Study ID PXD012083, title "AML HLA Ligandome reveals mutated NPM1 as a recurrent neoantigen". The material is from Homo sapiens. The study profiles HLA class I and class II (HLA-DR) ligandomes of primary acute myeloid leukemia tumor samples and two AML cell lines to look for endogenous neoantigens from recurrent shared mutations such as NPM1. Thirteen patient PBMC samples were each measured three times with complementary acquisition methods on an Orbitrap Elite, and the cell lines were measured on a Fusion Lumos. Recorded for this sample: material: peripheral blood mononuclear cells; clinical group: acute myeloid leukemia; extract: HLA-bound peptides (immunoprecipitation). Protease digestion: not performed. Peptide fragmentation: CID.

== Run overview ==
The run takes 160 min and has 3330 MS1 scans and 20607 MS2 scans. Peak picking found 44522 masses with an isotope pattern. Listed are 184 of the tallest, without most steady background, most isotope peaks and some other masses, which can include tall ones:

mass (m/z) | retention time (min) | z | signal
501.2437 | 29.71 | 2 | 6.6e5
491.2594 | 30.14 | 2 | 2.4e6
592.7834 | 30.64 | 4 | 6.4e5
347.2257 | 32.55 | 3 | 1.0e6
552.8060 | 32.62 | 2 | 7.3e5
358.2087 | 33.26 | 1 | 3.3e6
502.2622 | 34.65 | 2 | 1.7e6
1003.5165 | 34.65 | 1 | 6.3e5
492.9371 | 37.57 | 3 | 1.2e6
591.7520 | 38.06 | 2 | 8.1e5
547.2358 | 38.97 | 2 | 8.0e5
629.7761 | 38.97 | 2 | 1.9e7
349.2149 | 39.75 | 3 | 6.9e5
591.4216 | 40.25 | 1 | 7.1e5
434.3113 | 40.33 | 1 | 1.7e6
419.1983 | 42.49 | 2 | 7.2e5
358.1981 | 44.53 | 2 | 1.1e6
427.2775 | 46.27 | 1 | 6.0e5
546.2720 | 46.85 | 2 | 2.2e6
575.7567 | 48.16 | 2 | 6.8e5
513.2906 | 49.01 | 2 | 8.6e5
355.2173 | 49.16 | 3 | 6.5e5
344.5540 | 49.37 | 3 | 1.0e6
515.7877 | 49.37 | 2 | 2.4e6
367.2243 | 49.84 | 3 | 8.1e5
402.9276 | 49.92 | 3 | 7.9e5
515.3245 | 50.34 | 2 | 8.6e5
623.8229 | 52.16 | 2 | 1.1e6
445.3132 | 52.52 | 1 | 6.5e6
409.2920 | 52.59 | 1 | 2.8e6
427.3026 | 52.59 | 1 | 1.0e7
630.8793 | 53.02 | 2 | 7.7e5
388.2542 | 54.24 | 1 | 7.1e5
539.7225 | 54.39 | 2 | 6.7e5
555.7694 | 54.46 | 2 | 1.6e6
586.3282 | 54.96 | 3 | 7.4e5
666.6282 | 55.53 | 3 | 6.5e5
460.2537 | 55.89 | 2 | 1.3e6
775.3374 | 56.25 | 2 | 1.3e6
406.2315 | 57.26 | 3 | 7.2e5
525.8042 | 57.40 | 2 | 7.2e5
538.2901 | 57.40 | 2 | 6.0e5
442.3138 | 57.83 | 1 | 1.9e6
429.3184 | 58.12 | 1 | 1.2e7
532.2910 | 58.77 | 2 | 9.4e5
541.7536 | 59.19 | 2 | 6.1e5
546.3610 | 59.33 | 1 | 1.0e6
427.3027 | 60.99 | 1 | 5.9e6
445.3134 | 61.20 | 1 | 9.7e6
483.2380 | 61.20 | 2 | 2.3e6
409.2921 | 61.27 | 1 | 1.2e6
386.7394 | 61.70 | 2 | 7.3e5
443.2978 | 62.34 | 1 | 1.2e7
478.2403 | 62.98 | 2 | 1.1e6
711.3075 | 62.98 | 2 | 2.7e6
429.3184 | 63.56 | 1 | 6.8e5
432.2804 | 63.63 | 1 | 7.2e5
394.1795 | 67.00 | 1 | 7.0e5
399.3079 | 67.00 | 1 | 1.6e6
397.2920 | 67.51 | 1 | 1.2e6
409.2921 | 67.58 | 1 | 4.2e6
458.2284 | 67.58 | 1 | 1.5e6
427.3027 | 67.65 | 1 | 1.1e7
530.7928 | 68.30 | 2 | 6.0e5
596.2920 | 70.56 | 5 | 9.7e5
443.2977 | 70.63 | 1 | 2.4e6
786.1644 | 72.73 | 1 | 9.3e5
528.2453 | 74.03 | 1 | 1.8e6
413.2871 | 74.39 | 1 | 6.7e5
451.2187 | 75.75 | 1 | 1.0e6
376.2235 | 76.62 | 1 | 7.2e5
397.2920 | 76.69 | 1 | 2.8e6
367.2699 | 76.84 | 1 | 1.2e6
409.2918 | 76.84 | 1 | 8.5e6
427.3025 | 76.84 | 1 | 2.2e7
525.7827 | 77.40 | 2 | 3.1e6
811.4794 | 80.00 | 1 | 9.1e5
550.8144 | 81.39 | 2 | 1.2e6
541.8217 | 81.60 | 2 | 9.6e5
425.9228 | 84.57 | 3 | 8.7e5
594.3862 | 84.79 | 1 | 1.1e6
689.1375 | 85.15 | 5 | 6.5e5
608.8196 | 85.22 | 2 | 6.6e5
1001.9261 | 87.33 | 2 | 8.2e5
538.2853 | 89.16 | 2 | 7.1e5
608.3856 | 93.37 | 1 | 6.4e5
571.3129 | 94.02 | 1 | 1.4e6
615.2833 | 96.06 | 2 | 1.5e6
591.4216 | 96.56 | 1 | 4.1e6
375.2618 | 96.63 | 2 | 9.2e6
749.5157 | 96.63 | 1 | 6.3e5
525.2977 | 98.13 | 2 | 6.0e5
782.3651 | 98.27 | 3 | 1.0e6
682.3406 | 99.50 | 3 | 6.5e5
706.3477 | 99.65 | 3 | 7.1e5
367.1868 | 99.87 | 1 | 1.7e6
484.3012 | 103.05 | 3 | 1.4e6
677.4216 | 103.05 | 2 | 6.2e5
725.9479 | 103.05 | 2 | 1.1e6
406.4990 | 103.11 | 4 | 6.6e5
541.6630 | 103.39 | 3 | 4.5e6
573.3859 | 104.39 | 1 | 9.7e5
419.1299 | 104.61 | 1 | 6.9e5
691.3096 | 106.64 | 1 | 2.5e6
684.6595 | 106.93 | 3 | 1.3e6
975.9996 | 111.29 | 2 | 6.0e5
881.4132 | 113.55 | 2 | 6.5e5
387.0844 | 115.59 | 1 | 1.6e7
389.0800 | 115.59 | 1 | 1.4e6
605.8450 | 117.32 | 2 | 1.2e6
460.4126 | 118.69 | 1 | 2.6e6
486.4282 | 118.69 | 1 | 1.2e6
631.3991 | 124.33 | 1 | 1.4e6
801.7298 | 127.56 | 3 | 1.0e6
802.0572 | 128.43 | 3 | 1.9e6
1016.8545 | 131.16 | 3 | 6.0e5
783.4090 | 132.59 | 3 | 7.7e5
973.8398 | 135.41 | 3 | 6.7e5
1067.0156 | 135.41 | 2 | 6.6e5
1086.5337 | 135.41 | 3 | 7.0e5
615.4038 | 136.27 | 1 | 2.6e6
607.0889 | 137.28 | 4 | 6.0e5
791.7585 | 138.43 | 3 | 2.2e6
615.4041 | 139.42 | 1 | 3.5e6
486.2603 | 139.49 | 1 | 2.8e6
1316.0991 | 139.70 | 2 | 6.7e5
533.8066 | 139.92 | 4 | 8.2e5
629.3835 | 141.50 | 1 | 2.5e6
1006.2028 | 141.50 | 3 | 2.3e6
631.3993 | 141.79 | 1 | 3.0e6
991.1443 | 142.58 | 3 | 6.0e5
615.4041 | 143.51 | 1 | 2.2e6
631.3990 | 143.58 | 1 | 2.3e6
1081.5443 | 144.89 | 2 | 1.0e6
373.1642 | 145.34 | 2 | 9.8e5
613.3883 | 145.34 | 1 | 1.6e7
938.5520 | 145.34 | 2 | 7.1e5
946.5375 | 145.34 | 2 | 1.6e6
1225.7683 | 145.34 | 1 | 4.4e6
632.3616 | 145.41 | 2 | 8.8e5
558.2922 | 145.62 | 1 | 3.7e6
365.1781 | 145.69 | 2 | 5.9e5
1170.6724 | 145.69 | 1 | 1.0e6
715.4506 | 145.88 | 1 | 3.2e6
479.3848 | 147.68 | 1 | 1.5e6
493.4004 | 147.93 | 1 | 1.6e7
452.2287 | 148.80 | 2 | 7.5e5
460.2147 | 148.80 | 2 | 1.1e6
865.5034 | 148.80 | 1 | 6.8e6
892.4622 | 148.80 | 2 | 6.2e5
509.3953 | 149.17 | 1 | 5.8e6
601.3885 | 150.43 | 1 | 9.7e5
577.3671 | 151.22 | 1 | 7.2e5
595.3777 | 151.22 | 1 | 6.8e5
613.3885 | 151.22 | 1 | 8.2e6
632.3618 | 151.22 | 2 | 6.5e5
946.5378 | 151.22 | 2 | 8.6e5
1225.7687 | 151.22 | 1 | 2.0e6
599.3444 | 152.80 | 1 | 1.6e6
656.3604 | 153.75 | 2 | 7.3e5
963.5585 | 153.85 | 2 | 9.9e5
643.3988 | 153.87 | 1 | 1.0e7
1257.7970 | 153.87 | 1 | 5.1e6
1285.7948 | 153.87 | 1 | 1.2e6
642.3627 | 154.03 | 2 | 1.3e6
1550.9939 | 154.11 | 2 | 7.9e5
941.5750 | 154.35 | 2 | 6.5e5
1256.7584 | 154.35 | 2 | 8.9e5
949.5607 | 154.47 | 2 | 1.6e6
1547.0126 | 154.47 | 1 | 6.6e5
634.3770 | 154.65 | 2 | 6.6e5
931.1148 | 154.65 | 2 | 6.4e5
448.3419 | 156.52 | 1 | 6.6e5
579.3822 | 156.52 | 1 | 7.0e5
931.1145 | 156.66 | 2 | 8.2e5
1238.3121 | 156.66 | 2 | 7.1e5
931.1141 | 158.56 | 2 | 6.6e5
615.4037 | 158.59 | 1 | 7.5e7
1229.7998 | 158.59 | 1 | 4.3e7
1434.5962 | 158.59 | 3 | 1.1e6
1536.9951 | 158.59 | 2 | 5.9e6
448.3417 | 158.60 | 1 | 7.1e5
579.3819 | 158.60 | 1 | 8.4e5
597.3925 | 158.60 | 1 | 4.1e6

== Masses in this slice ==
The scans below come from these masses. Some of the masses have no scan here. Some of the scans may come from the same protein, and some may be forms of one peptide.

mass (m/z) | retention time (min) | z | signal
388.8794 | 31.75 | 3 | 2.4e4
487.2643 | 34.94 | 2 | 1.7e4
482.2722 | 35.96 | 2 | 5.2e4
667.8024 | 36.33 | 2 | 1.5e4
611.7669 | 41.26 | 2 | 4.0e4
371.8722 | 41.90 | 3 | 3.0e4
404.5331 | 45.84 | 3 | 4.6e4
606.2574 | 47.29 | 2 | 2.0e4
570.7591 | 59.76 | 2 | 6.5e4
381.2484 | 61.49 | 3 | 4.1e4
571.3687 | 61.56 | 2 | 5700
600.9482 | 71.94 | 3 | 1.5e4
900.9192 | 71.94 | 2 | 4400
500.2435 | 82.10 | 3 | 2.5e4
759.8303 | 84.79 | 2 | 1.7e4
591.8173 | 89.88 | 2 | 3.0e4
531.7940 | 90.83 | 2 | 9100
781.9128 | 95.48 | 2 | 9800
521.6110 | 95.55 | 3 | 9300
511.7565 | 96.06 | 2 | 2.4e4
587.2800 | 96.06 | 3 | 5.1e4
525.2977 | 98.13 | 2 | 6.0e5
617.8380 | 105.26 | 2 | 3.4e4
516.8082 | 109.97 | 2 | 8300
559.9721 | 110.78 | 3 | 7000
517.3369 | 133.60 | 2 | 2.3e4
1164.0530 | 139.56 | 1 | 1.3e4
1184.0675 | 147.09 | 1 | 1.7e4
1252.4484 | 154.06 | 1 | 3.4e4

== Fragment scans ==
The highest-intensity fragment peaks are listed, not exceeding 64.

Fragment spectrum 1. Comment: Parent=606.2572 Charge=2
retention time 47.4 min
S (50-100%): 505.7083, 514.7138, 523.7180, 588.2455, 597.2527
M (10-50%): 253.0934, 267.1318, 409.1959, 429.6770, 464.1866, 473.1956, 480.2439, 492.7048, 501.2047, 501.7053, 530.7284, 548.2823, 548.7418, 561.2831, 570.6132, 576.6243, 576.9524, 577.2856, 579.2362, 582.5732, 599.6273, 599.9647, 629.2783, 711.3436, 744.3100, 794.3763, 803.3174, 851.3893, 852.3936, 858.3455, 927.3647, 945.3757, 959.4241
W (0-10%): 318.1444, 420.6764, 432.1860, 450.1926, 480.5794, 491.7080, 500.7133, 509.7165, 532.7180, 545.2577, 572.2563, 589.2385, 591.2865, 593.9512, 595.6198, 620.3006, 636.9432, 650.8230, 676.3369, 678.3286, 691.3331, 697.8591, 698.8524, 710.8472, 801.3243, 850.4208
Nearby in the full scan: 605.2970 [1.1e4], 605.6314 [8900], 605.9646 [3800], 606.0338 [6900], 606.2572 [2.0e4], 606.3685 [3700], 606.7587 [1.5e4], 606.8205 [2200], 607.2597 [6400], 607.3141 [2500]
Marked peaks: 267.1318 [y2 +TF]; 803.3174 [y8]; 959.4241 [y9 +R]; 548.7418 [y10++ +H]; 253.0934 [b2 +DH]; 409.1959 [b3 +R]; 572.2563 [b4 +Y]; 629.2783 [b5 +G]; 744.3100 [b6 +D]; 801.3243 [b7 +G]; 858.3455 [b8 +G]; 429.6770 [b8++]; 945.3757 [b9 +S]; 473.1956 [b9++]; 523.7180 [b10++ +T]; 450.1926 [y5-H2O]; 420.6764 [b8-H2O++]; 927.3647 [b9-H2O]; 464.1866 [b9-H2O++]; 514.7138 [b10-H2O++]; 597.2527 [precursor-H2O++]
Best hit: DHRYGDGGSTF
Estimated confidence: 99%

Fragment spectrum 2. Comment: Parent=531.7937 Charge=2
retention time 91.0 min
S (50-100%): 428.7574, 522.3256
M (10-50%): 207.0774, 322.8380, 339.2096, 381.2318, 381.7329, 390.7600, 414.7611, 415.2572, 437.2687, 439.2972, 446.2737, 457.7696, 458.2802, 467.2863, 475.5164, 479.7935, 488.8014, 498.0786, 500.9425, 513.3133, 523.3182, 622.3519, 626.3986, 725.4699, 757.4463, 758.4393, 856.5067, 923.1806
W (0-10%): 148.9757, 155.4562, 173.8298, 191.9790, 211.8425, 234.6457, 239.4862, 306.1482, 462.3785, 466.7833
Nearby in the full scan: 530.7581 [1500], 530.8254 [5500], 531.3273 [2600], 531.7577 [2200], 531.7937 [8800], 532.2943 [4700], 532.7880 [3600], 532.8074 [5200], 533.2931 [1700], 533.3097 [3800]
Marked peaks: 207.0774 [y2 +GM]; 306.1482 [y3 +V]; 513.3133 [b4]; 626.3986 [b5 +I]; 757.4463 [b6 +M]; 856.5067 [b7 +V]; 428.7574 [b7++]
Best hit: KRIDIMVGM
Estimated confidence: 75%

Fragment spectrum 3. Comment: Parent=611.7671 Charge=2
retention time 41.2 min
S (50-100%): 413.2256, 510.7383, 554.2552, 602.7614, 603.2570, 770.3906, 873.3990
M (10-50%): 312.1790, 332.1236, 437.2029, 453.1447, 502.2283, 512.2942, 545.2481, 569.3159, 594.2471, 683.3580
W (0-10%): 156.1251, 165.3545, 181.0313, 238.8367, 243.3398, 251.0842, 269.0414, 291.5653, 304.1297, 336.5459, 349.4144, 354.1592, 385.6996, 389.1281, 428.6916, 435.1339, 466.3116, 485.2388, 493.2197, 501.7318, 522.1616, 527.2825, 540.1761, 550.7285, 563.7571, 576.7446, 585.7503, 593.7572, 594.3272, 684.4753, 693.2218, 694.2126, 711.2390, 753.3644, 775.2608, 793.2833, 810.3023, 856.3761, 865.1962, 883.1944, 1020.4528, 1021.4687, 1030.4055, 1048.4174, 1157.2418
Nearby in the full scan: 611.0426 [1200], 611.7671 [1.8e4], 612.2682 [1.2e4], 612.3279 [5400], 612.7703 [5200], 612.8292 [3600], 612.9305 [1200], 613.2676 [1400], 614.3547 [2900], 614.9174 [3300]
Marked peaks: 312.1790 [y2 +HR]; 413.2256 [y3 +T]; 512.2942 [y4 +V]; 569.3159 [y5 +G]; 683.3580 [y6 +N]; 770.3906 [y7 +S]; 385.6996 [y7++]; 873.3990 [y8 +C]; 437.2029 [y8++]; 510.7383 [y9++ +F]; 554.2552 [y10++ +S]; 453.1447 [b4]; 540.1761 [b5 +S]; 711.2390 [b7 +NG]; 810.3023 [b8 +V]; 1048.4174 [b10 +TH]; 753.3644 [y7-NH3]; 856.3761 [y8-NH3]; 428.6916 [y8-NH3++]; 501.7318 [y9-H2O++]; 502.2283 [y9-NH3++]; 545.2481 [y10-H2O++]; 332.1236 [b3-H2O]; 435.1339 [b4-H2O]; 522.1616 [b5-H2O]; 694.2126 [b7-NH3]; 793.2833 [b8-NH3]; 1030.4055 [b10-H2O]; 602.7614 [precursor-H2O++]; 603.2570 [precursor-NH3++]; 251.0842 [internal FC]
Best hit: DSFCSNGVTHR
Estimated confidence: 99%

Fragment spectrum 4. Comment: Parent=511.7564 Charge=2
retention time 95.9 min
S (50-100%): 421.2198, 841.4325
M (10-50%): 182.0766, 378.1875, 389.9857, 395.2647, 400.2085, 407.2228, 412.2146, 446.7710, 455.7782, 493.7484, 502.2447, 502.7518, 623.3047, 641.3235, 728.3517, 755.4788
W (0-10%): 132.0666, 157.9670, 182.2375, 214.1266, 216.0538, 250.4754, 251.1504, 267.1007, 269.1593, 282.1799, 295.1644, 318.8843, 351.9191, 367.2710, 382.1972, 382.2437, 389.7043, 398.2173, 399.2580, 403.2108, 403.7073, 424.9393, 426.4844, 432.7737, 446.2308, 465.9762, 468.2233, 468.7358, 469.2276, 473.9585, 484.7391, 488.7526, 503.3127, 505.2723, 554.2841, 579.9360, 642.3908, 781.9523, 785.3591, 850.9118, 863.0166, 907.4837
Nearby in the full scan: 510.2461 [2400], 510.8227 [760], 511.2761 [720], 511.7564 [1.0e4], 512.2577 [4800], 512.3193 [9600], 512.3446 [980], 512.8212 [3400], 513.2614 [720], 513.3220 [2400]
Marked peaks: 295.1644 [y2 +LY]; 382.1972 [y3 +S]; 469.2276 [y4 +S]; 623.3047 [y6 +PG]; 214.1266 [b2 +GR]; 400.2085 [b3 +W]; 554.2841 [b5 +PG]; 641.3235 [b6 +S]; 728.3517 [b7 +S]; 841.4325 [b8 +L]; 421.2198 [b8++]; 412.2146 [b8-H2O++]; 502.7518 [precursor-H2O++]
Best hit: GRWPGSSLY
Estimated confidence: 99%

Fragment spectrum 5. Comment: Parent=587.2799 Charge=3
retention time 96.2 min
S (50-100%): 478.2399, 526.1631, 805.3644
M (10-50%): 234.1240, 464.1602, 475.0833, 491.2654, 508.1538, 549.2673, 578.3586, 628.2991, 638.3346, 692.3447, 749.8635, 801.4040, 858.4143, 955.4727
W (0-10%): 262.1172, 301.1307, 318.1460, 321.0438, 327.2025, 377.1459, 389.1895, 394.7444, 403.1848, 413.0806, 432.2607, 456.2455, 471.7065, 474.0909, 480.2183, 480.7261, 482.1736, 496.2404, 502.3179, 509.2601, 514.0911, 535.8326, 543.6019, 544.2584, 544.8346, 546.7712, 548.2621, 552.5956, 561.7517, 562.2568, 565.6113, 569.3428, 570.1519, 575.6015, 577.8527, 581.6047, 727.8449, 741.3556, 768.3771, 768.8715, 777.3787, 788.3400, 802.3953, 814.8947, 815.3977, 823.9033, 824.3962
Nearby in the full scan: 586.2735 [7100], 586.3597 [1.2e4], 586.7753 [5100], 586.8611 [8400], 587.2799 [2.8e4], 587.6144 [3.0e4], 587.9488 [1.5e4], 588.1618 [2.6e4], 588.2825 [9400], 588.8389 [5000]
Marked peaks: 491.2654 [y5]; 638.3346 [y6 +F]; 801.4040 [y7 +Y]; 858.4143 [y8 +G]; 955.4727 [y9 +P]; 478.2399 [y9++]; 546.7712 [y10++ +H]; 628.2991 [y11++ +Y]; 692.3447 [y12++ +K]; 749.8635 [y13++ +D]; 549.2673 [y14+++ +F]; 262.1172 [b2 +NF]; 377.1459 [b3 +D]; 805.3644 [b6 +KYH]; 403.1848 [b6++]; 480.2183 [b8++ +PG]; 561.7517 [b9++ +Y]; 727.8449 [b12++ +FGK]; 777.3787 [b13++ +V]; 741.3556 [y13-NH3++]; 814.8947 [y14-NH3++]; 788.3400 [b6-NH3]; 471.7065 [b8-NH3++]; 768.3771 [b13-H2O++]; 768.8715 [b13-NH3++]; 234.1240 [a2]; 581.6047 [precursor-NH3+++]; 301.1307 [internal YH]; 318.1460 [internal PGY]; 432.2607 [internal FGKV]; 562.2568 [b9++ iso1]; 815.3977 [y14-NH3++ iso1]
Best hit: NFDKYHPGYFGKVGM
Estimated confidence: 99%

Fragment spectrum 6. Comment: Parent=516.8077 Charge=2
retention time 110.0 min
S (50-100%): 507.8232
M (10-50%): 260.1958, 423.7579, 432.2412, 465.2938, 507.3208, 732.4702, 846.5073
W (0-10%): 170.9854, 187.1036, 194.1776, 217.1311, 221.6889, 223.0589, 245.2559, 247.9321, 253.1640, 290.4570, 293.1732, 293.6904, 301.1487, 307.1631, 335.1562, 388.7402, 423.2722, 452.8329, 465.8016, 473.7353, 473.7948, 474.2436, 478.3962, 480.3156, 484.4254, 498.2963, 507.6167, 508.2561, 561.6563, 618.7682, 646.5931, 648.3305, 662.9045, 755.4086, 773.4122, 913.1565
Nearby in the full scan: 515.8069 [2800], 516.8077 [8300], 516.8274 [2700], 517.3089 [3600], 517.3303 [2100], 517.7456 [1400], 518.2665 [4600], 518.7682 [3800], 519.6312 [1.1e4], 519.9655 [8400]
Marked peaks: 260.1958 [y2 +KL]; 732.4702 [y6]; 846.5073 [y7 +N]; 423.7579 [y7++]; 301.1487 [b3 +SVN]; 773.4122 [b7]; 755.4086 [b7-H2O]
Best hit: SVNPYIVKL
Estimated confidence: 60%

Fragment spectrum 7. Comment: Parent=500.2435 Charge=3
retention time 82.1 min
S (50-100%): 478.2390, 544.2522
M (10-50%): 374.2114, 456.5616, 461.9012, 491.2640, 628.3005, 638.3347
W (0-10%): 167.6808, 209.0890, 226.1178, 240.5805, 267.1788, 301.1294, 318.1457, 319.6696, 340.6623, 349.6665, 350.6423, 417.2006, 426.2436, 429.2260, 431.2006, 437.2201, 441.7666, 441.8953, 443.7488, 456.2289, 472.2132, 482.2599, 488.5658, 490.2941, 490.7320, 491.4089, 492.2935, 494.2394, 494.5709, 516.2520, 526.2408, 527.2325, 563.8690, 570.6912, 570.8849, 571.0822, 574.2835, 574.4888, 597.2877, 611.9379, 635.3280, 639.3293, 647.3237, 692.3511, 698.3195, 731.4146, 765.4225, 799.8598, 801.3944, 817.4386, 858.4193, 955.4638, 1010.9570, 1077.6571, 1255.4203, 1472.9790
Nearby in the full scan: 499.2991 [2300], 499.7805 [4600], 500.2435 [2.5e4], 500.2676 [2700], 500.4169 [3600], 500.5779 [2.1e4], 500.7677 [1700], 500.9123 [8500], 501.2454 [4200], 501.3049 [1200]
Relative to scan 5, this peptide measures about 261.11 Da lighter. Shared peaks include that scan's y5, y6, y7, y8, y9, y9++, y11++ and y12++. Moved by the same mass, divided by the ion's charge: scan 5's b6 to 544.2522 (b4 here), b8++ to 349.6665 (b6++ here), b9++ to 431.2006 (b7++ here), b12++ to 597.2877 (b10++ here).
Marked peaks: 491.2640 [y5]; 638.3347 [y6 +F]; 319.6696 [y6++]; 801.3944 [y7 +Y]; 858.4193 [y8 +G]; 955.4638 [y9 +P]; 478.2390 [y9++]; 628.3005 [y11++ +YH]; 692.3511 [y12++ +K]; 461.9012 [y12+++]; 544.2522 [b4]; 698.3195 [b6 +PG]; 349.6665 [b6++]; 431.2006 [b7++ +Y]; 597.2877 [b10++ +FGK]; 226.1178 [b2-H2O]; 526.2408 [b4-H2O]; 527.2325 [b4-NH3]; 340.6623 [b6-H2O++]; 494.2394 [precursor-H2O+++]; 494.5709 [precursor-NH3+++]; 301.1294 [internal YH]; 318.1457 [internal PGY]; 429.2260 [internal KYH]
Best hit: DKYHPGYFGKVGM
Estimated confidence: 99%

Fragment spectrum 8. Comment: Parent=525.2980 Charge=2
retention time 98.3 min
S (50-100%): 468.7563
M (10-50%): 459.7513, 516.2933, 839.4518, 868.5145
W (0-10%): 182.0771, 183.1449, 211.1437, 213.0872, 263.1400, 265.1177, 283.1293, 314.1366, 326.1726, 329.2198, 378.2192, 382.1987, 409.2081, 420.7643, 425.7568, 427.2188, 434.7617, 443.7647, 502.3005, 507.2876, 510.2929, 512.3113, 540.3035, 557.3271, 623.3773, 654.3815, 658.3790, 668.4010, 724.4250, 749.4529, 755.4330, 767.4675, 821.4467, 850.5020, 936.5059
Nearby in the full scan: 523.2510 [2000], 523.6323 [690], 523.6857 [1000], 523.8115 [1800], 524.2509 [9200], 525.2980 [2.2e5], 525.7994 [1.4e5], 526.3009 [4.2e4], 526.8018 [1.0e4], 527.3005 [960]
Marked peaks: 283.1293 [y2 +TY]; 382.1987 [y3 +V]; 510.2929 [y4 +K]; 623.3773 [y5 +L]; 724.4250 [y6 +T]; 839.4518 [y7 +D]; 936.5059 [y8 +P]; 468.7563 [y8++]; 211.1437 [b2 +LP]; 326.1726 [b3 +D]; 427.2188 [b4 +T]; 540.3035 [b5 +L]; 668.4010 [b6 +K]; 767.4675 [b7 +V]; 868.5145 [b8 +T]; 434.7617 [b8++]; 265.1177 [y2-H2O]; 821.4467 [y7-H2O]; 459.7513 [y8-H2O++]; 409.2081 [b4-H2O]; 749.4529 [b7-H2O]; 850.5020 [b8-H2O]; 425.7568 [b8-H2O++]; 512.3113 [a5]; 516.2933 [precursor-H2O++]; 213.0872 [internal PD]; 314.1366 [internal PDT]; 329.2198 [internal KVT]; 654.3815 [internal PDTLKV]
Best hit: LPDTLKVTY
Estimated confidence: 99%

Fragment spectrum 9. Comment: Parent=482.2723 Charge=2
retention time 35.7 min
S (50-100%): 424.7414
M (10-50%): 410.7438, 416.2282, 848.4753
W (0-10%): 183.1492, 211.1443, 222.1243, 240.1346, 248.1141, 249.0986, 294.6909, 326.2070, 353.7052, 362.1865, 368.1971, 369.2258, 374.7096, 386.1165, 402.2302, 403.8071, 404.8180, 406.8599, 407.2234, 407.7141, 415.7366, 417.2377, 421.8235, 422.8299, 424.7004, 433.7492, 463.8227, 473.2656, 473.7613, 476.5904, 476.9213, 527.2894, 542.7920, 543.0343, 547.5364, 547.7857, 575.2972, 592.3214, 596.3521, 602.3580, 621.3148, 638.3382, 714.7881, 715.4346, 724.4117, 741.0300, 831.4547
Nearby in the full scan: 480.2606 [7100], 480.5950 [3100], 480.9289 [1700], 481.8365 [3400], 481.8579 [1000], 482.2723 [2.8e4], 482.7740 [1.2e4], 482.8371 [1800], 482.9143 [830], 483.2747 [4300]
Marked peaks: 326.2070 [y3 +PIP]; 596.3521 [y5 +NR]; 724.4117 [y6 +Q]; 240.1346 [b2 +[-17.0265]-QK]; 368.1971 [b3 +Q]; 638.3382 [b5 +NR]; 848.4753 [b7 +PI]; 424.7414 [b7++]; 211.1443 [y2-H2O]; 222.1243 [b2-H2O]; 621.3148 [b5-NH3]; 831.4547 [b7-NH3]; 415.7366 [b7-H2O++]; 416.2282 [b7-NH3++]; 473.2656 [precursor-H2O++]; 473.7613 [precursor-NH3++]
Best hit: [-17.0265]-QKQNRPIP
Estimated confidence: 85%

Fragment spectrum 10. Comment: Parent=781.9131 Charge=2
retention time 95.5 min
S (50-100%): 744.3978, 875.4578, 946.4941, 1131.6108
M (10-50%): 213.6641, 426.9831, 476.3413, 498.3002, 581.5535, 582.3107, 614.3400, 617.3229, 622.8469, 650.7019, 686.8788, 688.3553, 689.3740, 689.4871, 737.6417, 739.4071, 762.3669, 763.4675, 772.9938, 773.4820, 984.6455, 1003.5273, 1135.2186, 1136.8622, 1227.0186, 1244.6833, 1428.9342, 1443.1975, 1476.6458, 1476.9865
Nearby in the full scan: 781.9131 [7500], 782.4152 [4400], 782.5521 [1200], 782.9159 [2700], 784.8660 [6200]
Marked peaks: 617.3229 [y6]; 688.3553 [y7 +A]; 762.3669 [b6]; 875.4578 [b7 +I]; 946.4941 [b8 +A]; 1003.5273 [b9 +G]; 1131.6108 [b10 +K]; 1244.6833 [b11 +L]; 622.8469 [b11++]; 686.8788 [b12++ +Q]; 744.3978 [b13++ +D]; 614.3400 [b11-NH3++]
Best hit: RSEEFLIAGKLQDG
Estimated confidence: 99%

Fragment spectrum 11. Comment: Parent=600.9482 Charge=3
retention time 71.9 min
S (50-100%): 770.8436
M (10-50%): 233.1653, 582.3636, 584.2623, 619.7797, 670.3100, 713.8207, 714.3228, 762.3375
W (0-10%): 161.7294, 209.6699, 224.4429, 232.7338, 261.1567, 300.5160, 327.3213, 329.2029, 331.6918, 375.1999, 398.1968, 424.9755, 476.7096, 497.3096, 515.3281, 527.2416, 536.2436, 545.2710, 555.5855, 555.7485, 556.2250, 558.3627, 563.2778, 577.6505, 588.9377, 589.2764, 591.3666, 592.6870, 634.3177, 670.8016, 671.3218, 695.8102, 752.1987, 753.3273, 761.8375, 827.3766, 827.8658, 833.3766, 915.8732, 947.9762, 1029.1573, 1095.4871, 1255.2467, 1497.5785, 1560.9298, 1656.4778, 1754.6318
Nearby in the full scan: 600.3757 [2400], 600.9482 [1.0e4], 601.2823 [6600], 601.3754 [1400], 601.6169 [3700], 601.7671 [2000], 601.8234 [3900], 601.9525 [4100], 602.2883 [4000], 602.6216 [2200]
Marked peaks: 476.7096 [y8++]; 555.7485 [y10++ +AS]; 584.2623 [y11++ +G]; 619.7797 [y12++ +A]; 670.3100 [y13++ +T]; 713.8207 [y14++ +S]; 770.8436 [y15++ +N]; 827.3766 [y16++ +L]; 261.1567 [b2 +FL]; 375.1999 [b3 +N]; 563.2778 [b5 +ST]; 634.3177 [b6 +A]; 761.8375 [y15-H2O++]; 762.3375 [y15-NH3++]; 545.2710 [b5-H2O]; 233.1653 [a2]; 714.3228 [y14++ iso1]
Best hit: FLNSTAGASGGAYEHRY
Estimated confidence: 99%

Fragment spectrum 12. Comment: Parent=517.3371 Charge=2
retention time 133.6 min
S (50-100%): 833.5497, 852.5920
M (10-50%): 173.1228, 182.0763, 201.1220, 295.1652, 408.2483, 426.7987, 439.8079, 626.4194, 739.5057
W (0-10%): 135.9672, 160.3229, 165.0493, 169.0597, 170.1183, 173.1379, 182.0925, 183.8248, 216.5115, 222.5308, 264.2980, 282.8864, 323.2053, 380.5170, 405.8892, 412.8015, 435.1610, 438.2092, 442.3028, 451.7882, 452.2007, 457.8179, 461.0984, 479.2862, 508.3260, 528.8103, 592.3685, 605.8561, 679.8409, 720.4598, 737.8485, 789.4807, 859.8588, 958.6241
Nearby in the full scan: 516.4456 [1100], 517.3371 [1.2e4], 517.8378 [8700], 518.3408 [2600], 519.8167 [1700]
Marked peaks: 295.1652 [y2 +LY]; 408.2483 [y3 +I]; 479.2862 [y4 +A]; 592.3685 [y5 +L]; 720.4598 [y6 +K]; 833.5497 [y7 +I]; 201.1220 [b2 +TV]; 442.3028 [b4 +IK]; 626.4194 [b6 +LA]; 739.5057 [b7 +I]; 852.5920 [b8 +L]; 426.7987 [b8++]; 508.3260 [precursor-H2O++]
Best hit: TVIKLAILY
Estimated confidence: 99%

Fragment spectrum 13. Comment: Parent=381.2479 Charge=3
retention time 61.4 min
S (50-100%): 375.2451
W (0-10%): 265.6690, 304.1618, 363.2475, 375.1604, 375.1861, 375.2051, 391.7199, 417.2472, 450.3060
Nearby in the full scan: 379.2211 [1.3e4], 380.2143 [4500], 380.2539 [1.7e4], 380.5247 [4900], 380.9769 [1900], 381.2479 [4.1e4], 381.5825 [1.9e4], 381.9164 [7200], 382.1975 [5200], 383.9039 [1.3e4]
Marked peaks: 304.1618 [y2 +ER]; 417.2472 [y3 +I]; 265.6690 [y4++ +L]; 450.3060 [y7++ +IKK]; 363.2475 [b6++]; 375.2451 [precursor-H2O+++]
Best hit: EIIKKLIER
Estimated confidence: 99%

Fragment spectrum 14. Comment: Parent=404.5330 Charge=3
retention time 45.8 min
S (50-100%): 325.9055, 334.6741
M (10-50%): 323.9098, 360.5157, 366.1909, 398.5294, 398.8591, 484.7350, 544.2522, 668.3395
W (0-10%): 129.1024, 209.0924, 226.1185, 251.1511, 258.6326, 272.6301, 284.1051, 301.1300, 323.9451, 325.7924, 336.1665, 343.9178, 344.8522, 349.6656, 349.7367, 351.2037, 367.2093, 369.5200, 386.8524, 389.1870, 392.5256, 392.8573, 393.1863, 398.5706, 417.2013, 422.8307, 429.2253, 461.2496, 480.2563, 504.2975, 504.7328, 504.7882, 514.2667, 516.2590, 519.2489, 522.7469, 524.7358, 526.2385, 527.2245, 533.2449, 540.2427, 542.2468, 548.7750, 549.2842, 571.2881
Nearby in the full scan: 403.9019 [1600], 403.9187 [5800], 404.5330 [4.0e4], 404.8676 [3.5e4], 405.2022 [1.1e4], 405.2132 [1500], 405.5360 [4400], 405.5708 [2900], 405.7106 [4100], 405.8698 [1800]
Relative to scan 7, the neutral mass is about 287.13 Da lighter. Recurring here: scan 7's b4 and b6++. Shifted by that mass, divided by the ion's charge: scan 7's y6 to 351.2037 (y3 here), y7 to 514.2667 (y4 here), y8 to 571.2881 (y5 here), y9 to 668.3395 (y6 here), y9++ to 334.6741 (y6++ here).
Marked peaks: 351.2037 [y3 +FGK]; 514.2667 [y4 +Y]; 571.2881 [y5 +G]; 668.3395 [y6 +P]; 334.6741 [y6++]; 484.7350 [y8++ +YH]; 366.1909 [y9+++ +K]; 544.2522 [b4]; 272.6301 [b4++]; 349.6656 [b6++ +PG]; 504.7328 [b8++ +YF]; 533.2449 [b9++ +G]; 129.1024 [y1-H2O]; 226.1185 [b2-H2O]; 389.1870 [b3-H2O]; 526.2385 [b4-H2O]; 527.2245 [b4-NH3]; 524.7358 [b9-NH3++]; 516.2590 [a4]; 398.5294 [precursor-H2O+++]; 398.8591 [precursor-NH3+++]; 301.1300 [internal YH]; 429.2253 [internal KYH]
Best hit: DKYHPGYFGK
Estimated confidence: 99%

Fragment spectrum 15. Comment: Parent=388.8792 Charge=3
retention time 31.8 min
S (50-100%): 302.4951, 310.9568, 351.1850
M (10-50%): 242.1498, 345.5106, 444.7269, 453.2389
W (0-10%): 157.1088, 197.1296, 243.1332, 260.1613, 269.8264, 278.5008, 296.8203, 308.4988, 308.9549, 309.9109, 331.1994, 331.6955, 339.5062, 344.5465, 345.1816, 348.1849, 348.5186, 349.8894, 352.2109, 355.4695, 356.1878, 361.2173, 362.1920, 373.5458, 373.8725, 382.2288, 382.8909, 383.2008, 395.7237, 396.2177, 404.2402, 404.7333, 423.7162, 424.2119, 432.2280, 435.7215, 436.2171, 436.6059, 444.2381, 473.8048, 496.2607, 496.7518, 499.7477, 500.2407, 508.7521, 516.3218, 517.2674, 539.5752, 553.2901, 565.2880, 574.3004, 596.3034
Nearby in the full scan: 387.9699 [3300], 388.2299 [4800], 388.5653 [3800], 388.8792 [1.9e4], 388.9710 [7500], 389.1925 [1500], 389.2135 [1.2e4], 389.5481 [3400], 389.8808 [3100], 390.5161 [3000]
Marked peaks: 260.1613 [y2 +QL]; 157.1088 [b2++ +RR]; 352.2109 [b5++ +FSR]; 395.7237 [b6++ +S]; 453.2389 [b7++ +D]; 517.2674 [b8++ +Q]; 242.1498 [y2-H2O]; 243.1332 [y2-NH3]; 444.2381 [b7-H2O++]; 444.7269 [b7-NH3++]; 508.7521 [b8-NH3++]; 383.2008 [precursor-NH3+++]
Best hit: RRFSRSDQL
Estimated confidence: 98%

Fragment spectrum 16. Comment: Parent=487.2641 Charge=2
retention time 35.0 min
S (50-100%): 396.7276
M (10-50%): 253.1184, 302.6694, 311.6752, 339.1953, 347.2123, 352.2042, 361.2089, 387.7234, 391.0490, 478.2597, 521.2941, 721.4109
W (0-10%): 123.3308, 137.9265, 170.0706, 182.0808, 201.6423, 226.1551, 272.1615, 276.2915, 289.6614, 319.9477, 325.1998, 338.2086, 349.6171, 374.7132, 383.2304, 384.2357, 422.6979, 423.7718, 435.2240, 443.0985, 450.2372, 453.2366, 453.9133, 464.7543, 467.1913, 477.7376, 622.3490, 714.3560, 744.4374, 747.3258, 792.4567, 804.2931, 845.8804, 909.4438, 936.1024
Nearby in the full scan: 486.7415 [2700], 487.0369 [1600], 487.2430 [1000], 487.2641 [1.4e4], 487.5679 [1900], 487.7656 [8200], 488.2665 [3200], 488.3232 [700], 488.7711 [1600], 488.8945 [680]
Marked peaks: 182.0808 [y1 +Y]; 253.1184 [y2 +A]; 453.2366 [y4 +TV]; 384.2357 [b4]; 521.2941 [b5 +H]; 311.6752 [b6++ +T]; 721.4109 [b7 +V]; 361.2089 [b7++]; 396.7276 [b8++ +A]; 435.2240 [y4-H2O]; 450.2372 [y8-NH3++]; 302.6694 [b6-H2O++]; 352.2042 [b7-H2O++]; 387.7234 [b8-H2O++]; 478.2597 [precursor-H2O++]; 272.1615 [internal TVA]
Best hit: GRVAHTVAY
Estimated confidence: 99%

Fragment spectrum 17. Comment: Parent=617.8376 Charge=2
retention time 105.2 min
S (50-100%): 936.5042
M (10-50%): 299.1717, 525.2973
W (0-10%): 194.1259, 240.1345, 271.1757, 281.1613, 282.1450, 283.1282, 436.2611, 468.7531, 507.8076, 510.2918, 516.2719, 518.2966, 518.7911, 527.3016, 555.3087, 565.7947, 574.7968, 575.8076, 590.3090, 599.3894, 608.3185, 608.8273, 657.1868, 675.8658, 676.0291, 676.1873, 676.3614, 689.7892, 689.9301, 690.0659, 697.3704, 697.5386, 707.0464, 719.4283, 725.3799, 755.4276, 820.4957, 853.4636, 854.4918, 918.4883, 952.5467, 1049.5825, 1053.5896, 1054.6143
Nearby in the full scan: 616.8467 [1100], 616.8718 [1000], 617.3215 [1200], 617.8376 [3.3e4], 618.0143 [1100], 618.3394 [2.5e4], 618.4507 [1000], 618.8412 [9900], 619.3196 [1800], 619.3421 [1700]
Relative to scan 8, this peptide measures about 185.08 Da heavier. Shared peaks include scan 8's y2, y4, y8 and y8++. Moved by the same mass, divided by the ion's charge: scan 8's b5 to 725.3799 (b7 here), b6 to 853.4636 (b8 here), b7 to 952.5467 (b9 here), b8 to 1053.5896 (b10 here), b8++ to 527.3016 (b10++ here).
Marked peaks: 283.1282 [y2 +TY]; 510.2918 [y4 +KV]; 936.5042 [y8]; 468.7531 [y8++]; 1049.5825 [y9 +L]; 525.2973 [y9++]; 299.1717 [b3 +NAL]; 725.3799 [b7]; 853.4636 [b8 +K]; 952.5467 [b9 +V]; 1053.5896 [b10 +T]; 527.3016 [b10++]; 918.4883 [y8-H2O]; 281.1613 [b3-H2O]; 282.1450 [b3-NH3]; 518.2966 [b10-H2O++]; 518.7911 [b10-NH3++]; 271.1757 [a3]; 608.8273 [precursor-H2O++]; 555.3087 [internal PDTLK]
Best hit: NALPDTLKVTY
Estimated confidence: 99%

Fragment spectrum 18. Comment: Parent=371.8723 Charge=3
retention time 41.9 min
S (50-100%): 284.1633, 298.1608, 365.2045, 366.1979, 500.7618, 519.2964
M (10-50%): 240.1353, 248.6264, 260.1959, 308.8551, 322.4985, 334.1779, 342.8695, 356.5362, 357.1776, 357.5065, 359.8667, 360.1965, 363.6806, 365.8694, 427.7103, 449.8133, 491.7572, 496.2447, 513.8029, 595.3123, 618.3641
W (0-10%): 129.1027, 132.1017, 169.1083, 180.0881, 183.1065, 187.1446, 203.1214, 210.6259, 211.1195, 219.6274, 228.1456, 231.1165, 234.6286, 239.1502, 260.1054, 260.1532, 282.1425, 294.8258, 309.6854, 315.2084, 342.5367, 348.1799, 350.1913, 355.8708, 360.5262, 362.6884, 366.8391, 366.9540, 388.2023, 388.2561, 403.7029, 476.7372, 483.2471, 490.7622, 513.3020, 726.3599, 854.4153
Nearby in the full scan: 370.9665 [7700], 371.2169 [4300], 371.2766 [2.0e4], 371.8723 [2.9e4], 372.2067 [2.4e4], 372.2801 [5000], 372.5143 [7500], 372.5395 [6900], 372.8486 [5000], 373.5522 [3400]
Marked peaks: 132.1017 [y1 +L]; 260.1959 [y2 +K]; 388.2561 [y3 +Q]; 519.2964 [y4 +M]; 260.1532 [y4++]; 618.3641 [y5 +V]; 309.6854 [y5++]; 228.1456 [b2 +AR]; 365.2045 [b3 +H]; 183.1065 [b3++]; 496.2447 [b4 +M]; 248.6264 [b4++]; 595.3123 [b5 +V]; 298.1608 [b5++]; 726.3599 [b6 +M]; 363.6806 [b6++]; 854.4153 [b7 +Q]; 427.7103 [b7++]; 491.7572 [b8++ +K]; 211.1195 [b2-NH3]; 348.1799 [b3-NH3]; 483.2471 [b8-NH3++]; 365.8694 [precursor-H2O+++]; 366.1979 [precursor-NH3+++]; 203.1214 [internal MV-CO]; 231.1165 [internal MV]; 260.1054 [internal MQ]; 388.2023 [internal MQK]
Best hit: ARHMVMQKL
Estimated confidence: 99%

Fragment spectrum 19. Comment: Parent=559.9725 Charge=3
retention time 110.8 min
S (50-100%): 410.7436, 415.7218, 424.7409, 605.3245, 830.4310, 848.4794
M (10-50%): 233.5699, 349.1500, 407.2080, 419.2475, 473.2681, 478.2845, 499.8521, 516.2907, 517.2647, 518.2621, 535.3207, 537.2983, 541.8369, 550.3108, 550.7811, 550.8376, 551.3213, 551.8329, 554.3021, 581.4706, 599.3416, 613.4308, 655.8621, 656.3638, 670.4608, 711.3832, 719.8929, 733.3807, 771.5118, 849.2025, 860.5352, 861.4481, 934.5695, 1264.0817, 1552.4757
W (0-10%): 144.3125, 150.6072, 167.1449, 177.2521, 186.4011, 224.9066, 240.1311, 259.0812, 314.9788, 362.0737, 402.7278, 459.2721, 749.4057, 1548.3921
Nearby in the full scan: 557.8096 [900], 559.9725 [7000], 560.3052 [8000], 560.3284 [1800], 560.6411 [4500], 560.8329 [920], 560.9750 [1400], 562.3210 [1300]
Marked peaks: 419.2475 [y3 +IRM]; 605.3245 [y4 +W]; 733.3807 [y5 +Q]; 830.4310 [y6 +P]; 415.7218 [y6++]; 655.8621 [y10++]; 719.8929 [y11++ +Q]; 848.4794 [b7]; 424.7409 [b7++]; 473.2681 [b8++ +P]; 537.2983 [b9++ +Q]; 407.2080 [y6-NH3++]; 711.3832 [y11-NH3++]; 554.3021 [precursor-NH3+++]; 656.3638 [y10++ iso1]
Best hit: [-17.0265]-QKQNRPIPQWIRM
Estimated confidence: 99%

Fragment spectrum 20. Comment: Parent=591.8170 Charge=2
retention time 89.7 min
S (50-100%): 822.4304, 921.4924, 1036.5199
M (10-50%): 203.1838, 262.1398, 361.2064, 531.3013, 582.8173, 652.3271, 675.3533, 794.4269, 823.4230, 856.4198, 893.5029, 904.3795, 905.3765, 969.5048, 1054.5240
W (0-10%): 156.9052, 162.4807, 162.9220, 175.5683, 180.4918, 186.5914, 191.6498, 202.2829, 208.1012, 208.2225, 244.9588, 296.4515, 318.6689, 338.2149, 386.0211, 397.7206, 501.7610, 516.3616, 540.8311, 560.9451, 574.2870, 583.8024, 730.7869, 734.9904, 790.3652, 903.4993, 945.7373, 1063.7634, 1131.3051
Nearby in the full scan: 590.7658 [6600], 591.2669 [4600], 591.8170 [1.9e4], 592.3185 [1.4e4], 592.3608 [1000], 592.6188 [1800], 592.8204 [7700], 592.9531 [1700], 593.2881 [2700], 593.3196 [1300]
Marked peaks: 262.1398 [y2 +DK]; 361.2064 [y3 +V]; 652.3271 [y6 +GSF]; 856.4198 [y8 +GF]; 969.5048 [y9 +I]; 531.3013 [b5]; 675.3533 [b7 +GS]; 822.4304 [b8 +F]; 921.4924 [b9 +V]; 1036.5199 [b10 +D]; 794.4269 [a8]; 893.5029 [a9]; 582.8173 [precursor-H2O++]
Best hit: GRIGFGSFVDK
Estimated confidence: 99%

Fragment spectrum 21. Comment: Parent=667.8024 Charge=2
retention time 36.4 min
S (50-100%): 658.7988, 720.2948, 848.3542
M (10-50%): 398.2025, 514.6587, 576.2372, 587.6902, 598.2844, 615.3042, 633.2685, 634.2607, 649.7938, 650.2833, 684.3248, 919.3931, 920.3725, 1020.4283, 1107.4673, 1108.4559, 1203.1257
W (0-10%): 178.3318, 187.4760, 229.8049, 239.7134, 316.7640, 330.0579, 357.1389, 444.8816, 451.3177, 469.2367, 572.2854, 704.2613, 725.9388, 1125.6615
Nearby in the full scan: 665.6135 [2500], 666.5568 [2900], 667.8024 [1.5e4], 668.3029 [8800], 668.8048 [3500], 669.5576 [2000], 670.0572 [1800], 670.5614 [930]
Marked peaks: 576.2372 [y5]; 633.2685 [y6 +G]; 720.2948 [y7 +S]; 848.3542 [y9 +GA]; 919.3931 [y10 +A]; 1020.4283 [y11 +T]; 1107.4673 [y12 +S]; 615.3042 [b7]; 398.2025 [b4-H2O]; 469.2367 [b5-H2O]; 598.2844 [b7-NH3]; 684.3248 [b8-H2O]; 658.7988 [precursor-H2O++]
Best hit: LNSTAGASGGAYEH
Estimated confidence: 99%

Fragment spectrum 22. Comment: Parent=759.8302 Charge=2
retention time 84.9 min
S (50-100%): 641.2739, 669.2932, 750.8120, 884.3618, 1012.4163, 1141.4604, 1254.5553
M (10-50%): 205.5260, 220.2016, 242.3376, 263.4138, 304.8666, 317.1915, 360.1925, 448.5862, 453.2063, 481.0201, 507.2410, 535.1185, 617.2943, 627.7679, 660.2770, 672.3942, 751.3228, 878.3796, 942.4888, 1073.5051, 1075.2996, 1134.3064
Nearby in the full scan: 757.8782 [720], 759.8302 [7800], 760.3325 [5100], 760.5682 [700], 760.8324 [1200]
Marked peaks: 453.2063 [y3 +DRY]; 641.2739 [y5 +GM]; 884.3618 [y7 +QD]; 1012.4163 [y8 +Q]; 1141.4604 [y9 +E]; 1254.5553 [y10 +L]; 627.7679 [y10++]; 507.2410 [b4]; 878.3796 [b7 +QQD]; 669.2932 [b11++]; 360.1925 [b3-H2O]; 617.2943 [b5-H2O]; 660.2770 [b11-H2O++]; 750.8120 [precursor-H2O++]; 751.3228 [precursor-NH3++]
Best hit: YTLEQQDGMDRY
Estimated confidence: 99%

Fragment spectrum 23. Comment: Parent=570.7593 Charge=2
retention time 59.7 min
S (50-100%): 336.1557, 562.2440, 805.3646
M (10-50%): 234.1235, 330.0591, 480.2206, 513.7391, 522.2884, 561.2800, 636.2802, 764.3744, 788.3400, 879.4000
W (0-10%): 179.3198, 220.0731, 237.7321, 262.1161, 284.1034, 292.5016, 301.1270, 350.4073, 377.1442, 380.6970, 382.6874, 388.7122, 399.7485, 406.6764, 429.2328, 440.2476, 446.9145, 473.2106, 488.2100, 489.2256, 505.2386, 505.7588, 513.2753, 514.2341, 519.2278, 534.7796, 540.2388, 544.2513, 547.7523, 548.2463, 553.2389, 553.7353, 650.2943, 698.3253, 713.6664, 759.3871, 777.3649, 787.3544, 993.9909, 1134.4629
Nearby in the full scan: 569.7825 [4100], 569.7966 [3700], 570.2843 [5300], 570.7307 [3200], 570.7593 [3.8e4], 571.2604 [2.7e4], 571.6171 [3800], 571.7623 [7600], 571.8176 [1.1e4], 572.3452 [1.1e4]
Compared with scan 5, this peptide measures about 619.31 Da lighter. The peaks in common include that scan's b2, b3, b6 and b8++. Shifted by that mass, divided by the ion's charge: scan 5's y9 to 336.1557 (y3 here), y12++ to 382.6874 (y6++ here).
Marked peaks: 336.1557 [y3 +PGY]; 473.2106 [y4 +H]; 636.2802 [y5 +Y]; 764.3744 [y6 +K]; 382.6874 [y6++]; 879.4000 [y7 +D]; 513.7391 [y8++ +F]; 262.1161 [b2 +NF]; 377.1442 [b3 +D]; 505.2386 [b4 +K]; 805.3646 [b6 +YH]; 480.2206 [b8++ +PG]; 488.2100 [b4-NH3]; 650.2943 [b5-H2O]; 787.3544 [b6-H2O]; 788.3400 [b6-NH3]; 234.1235 [a2]; 777.3649 [a6]; 562.2440 [precursor-NH3++]; 301.1270 [internal YH]; 544.2513 [internal DKYH]
Best hit: NFDKYHPGY
Estimated confidence: 99%

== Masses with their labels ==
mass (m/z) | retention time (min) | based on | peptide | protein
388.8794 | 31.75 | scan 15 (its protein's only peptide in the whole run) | RRFSRSDQL | WT1 (rests on one peptide)
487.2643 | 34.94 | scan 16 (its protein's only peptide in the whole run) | GRVAHTVAY | PTGES (rests on one peptide)
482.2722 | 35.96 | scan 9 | [-17.0265]-QKQNRPIP | RPL39P5 (or a close relative)
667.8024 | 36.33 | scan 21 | LNSTAGASGGAYEH | HNRNPH1
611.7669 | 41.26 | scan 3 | DSFCSNGVTHR | ITGB2
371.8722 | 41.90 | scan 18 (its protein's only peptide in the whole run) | ARHMVMQKL | PUF60 (rests on one peptide)
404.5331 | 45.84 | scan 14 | DKYHPGYFGK | RPL27A
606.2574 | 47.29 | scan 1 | DHRYGDGGSTF | HNRNPH1
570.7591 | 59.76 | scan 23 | NFDKYHPGY | RPL27A
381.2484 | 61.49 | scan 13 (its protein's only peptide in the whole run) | EIIKKLIER | KAT2A (or a close relative) (rests on one peptide)
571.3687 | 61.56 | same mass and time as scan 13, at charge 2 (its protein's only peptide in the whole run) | EIIKKLIER | KAT2A (or a close relative) (rests on one peptide)
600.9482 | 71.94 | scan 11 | FLNSTAGASGGAYEHRY | HNRNPH1
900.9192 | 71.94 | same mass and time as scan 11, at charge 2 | FLNSTAGASGGAYEHRY | HNRNPH1
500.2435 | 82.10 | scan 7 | DKYHPGYFGKVGM | RPL27A
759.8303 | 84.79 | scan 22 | YTLEQQDGMDRY | ITGB2
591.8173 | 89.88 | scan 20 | GRIGFGSFVDK | ITGB2
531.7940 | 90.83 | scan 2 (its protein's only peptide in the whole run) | KRIDIMVGM (uncertain) | MARK3, if the peptide is right (rests on one peptide)
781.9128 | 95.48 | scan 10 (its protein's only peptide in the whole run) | RSEEFLIAGKLQDG | TIMP1 (rests on one peptide)
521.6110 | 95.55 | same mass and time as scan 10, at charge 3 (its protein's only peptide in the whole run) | RSEEFLIAGKLQDG | TIMP1 (rests on one peptide)
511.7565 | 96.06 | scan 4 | GRWPGSSLY | LBR
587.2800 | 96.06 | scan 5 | NFDKYHPGYFGKVGM | RPL27A
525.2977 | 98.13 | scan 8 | LPDTLKVTY | ITGB2
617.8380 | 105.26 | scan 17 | NALPDTLKVTY | ITGB2
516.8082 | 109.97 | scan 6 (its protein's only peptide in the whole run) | SVNPYIVKL (uncertain) | ARMH3, if the peptide is right (rests on one peptide)
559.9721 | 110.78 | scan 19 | [-17.0265]-QKQNRPIPQWIRM | RPL39P5 (or a close relative)
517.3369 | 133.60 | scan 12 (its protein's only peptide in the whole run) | TVIKLAILY | TNFAIP8 (rests on one peptide)
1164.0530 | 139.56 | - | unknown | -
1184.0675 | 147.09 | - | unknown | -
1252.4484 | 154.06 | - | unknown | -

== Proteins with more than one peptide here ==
- Scans 1, 11 and 21: 3 peptides of Heterogeneous nuclear ribonucleoprotein H (HNRNPH1, P31943). These scans cover residues 273-283 and 360-376 of its 449 residues.
- Scans 3, 8, 17, 20 and 22: 5 peptides of Integrin beta-2 (ITGB2, P05107). These scans cover residues 164-174, 372-393 and 674-685 of its 769 residues.
- Scans 5, 7, 14 and 23: 4 peptides of Large ribosomal subunit protein uL15 (RPL27A, P46776). These scans cover residues 44-58 of its 148 residues.
- Scans 9 and 19: 2 peptides of Putative ribosomal protein eL39-like 5 (RPL39P5, Q59GN2). These scans cover residues 17-29 of its 51 residues. Each could also come from a close relative.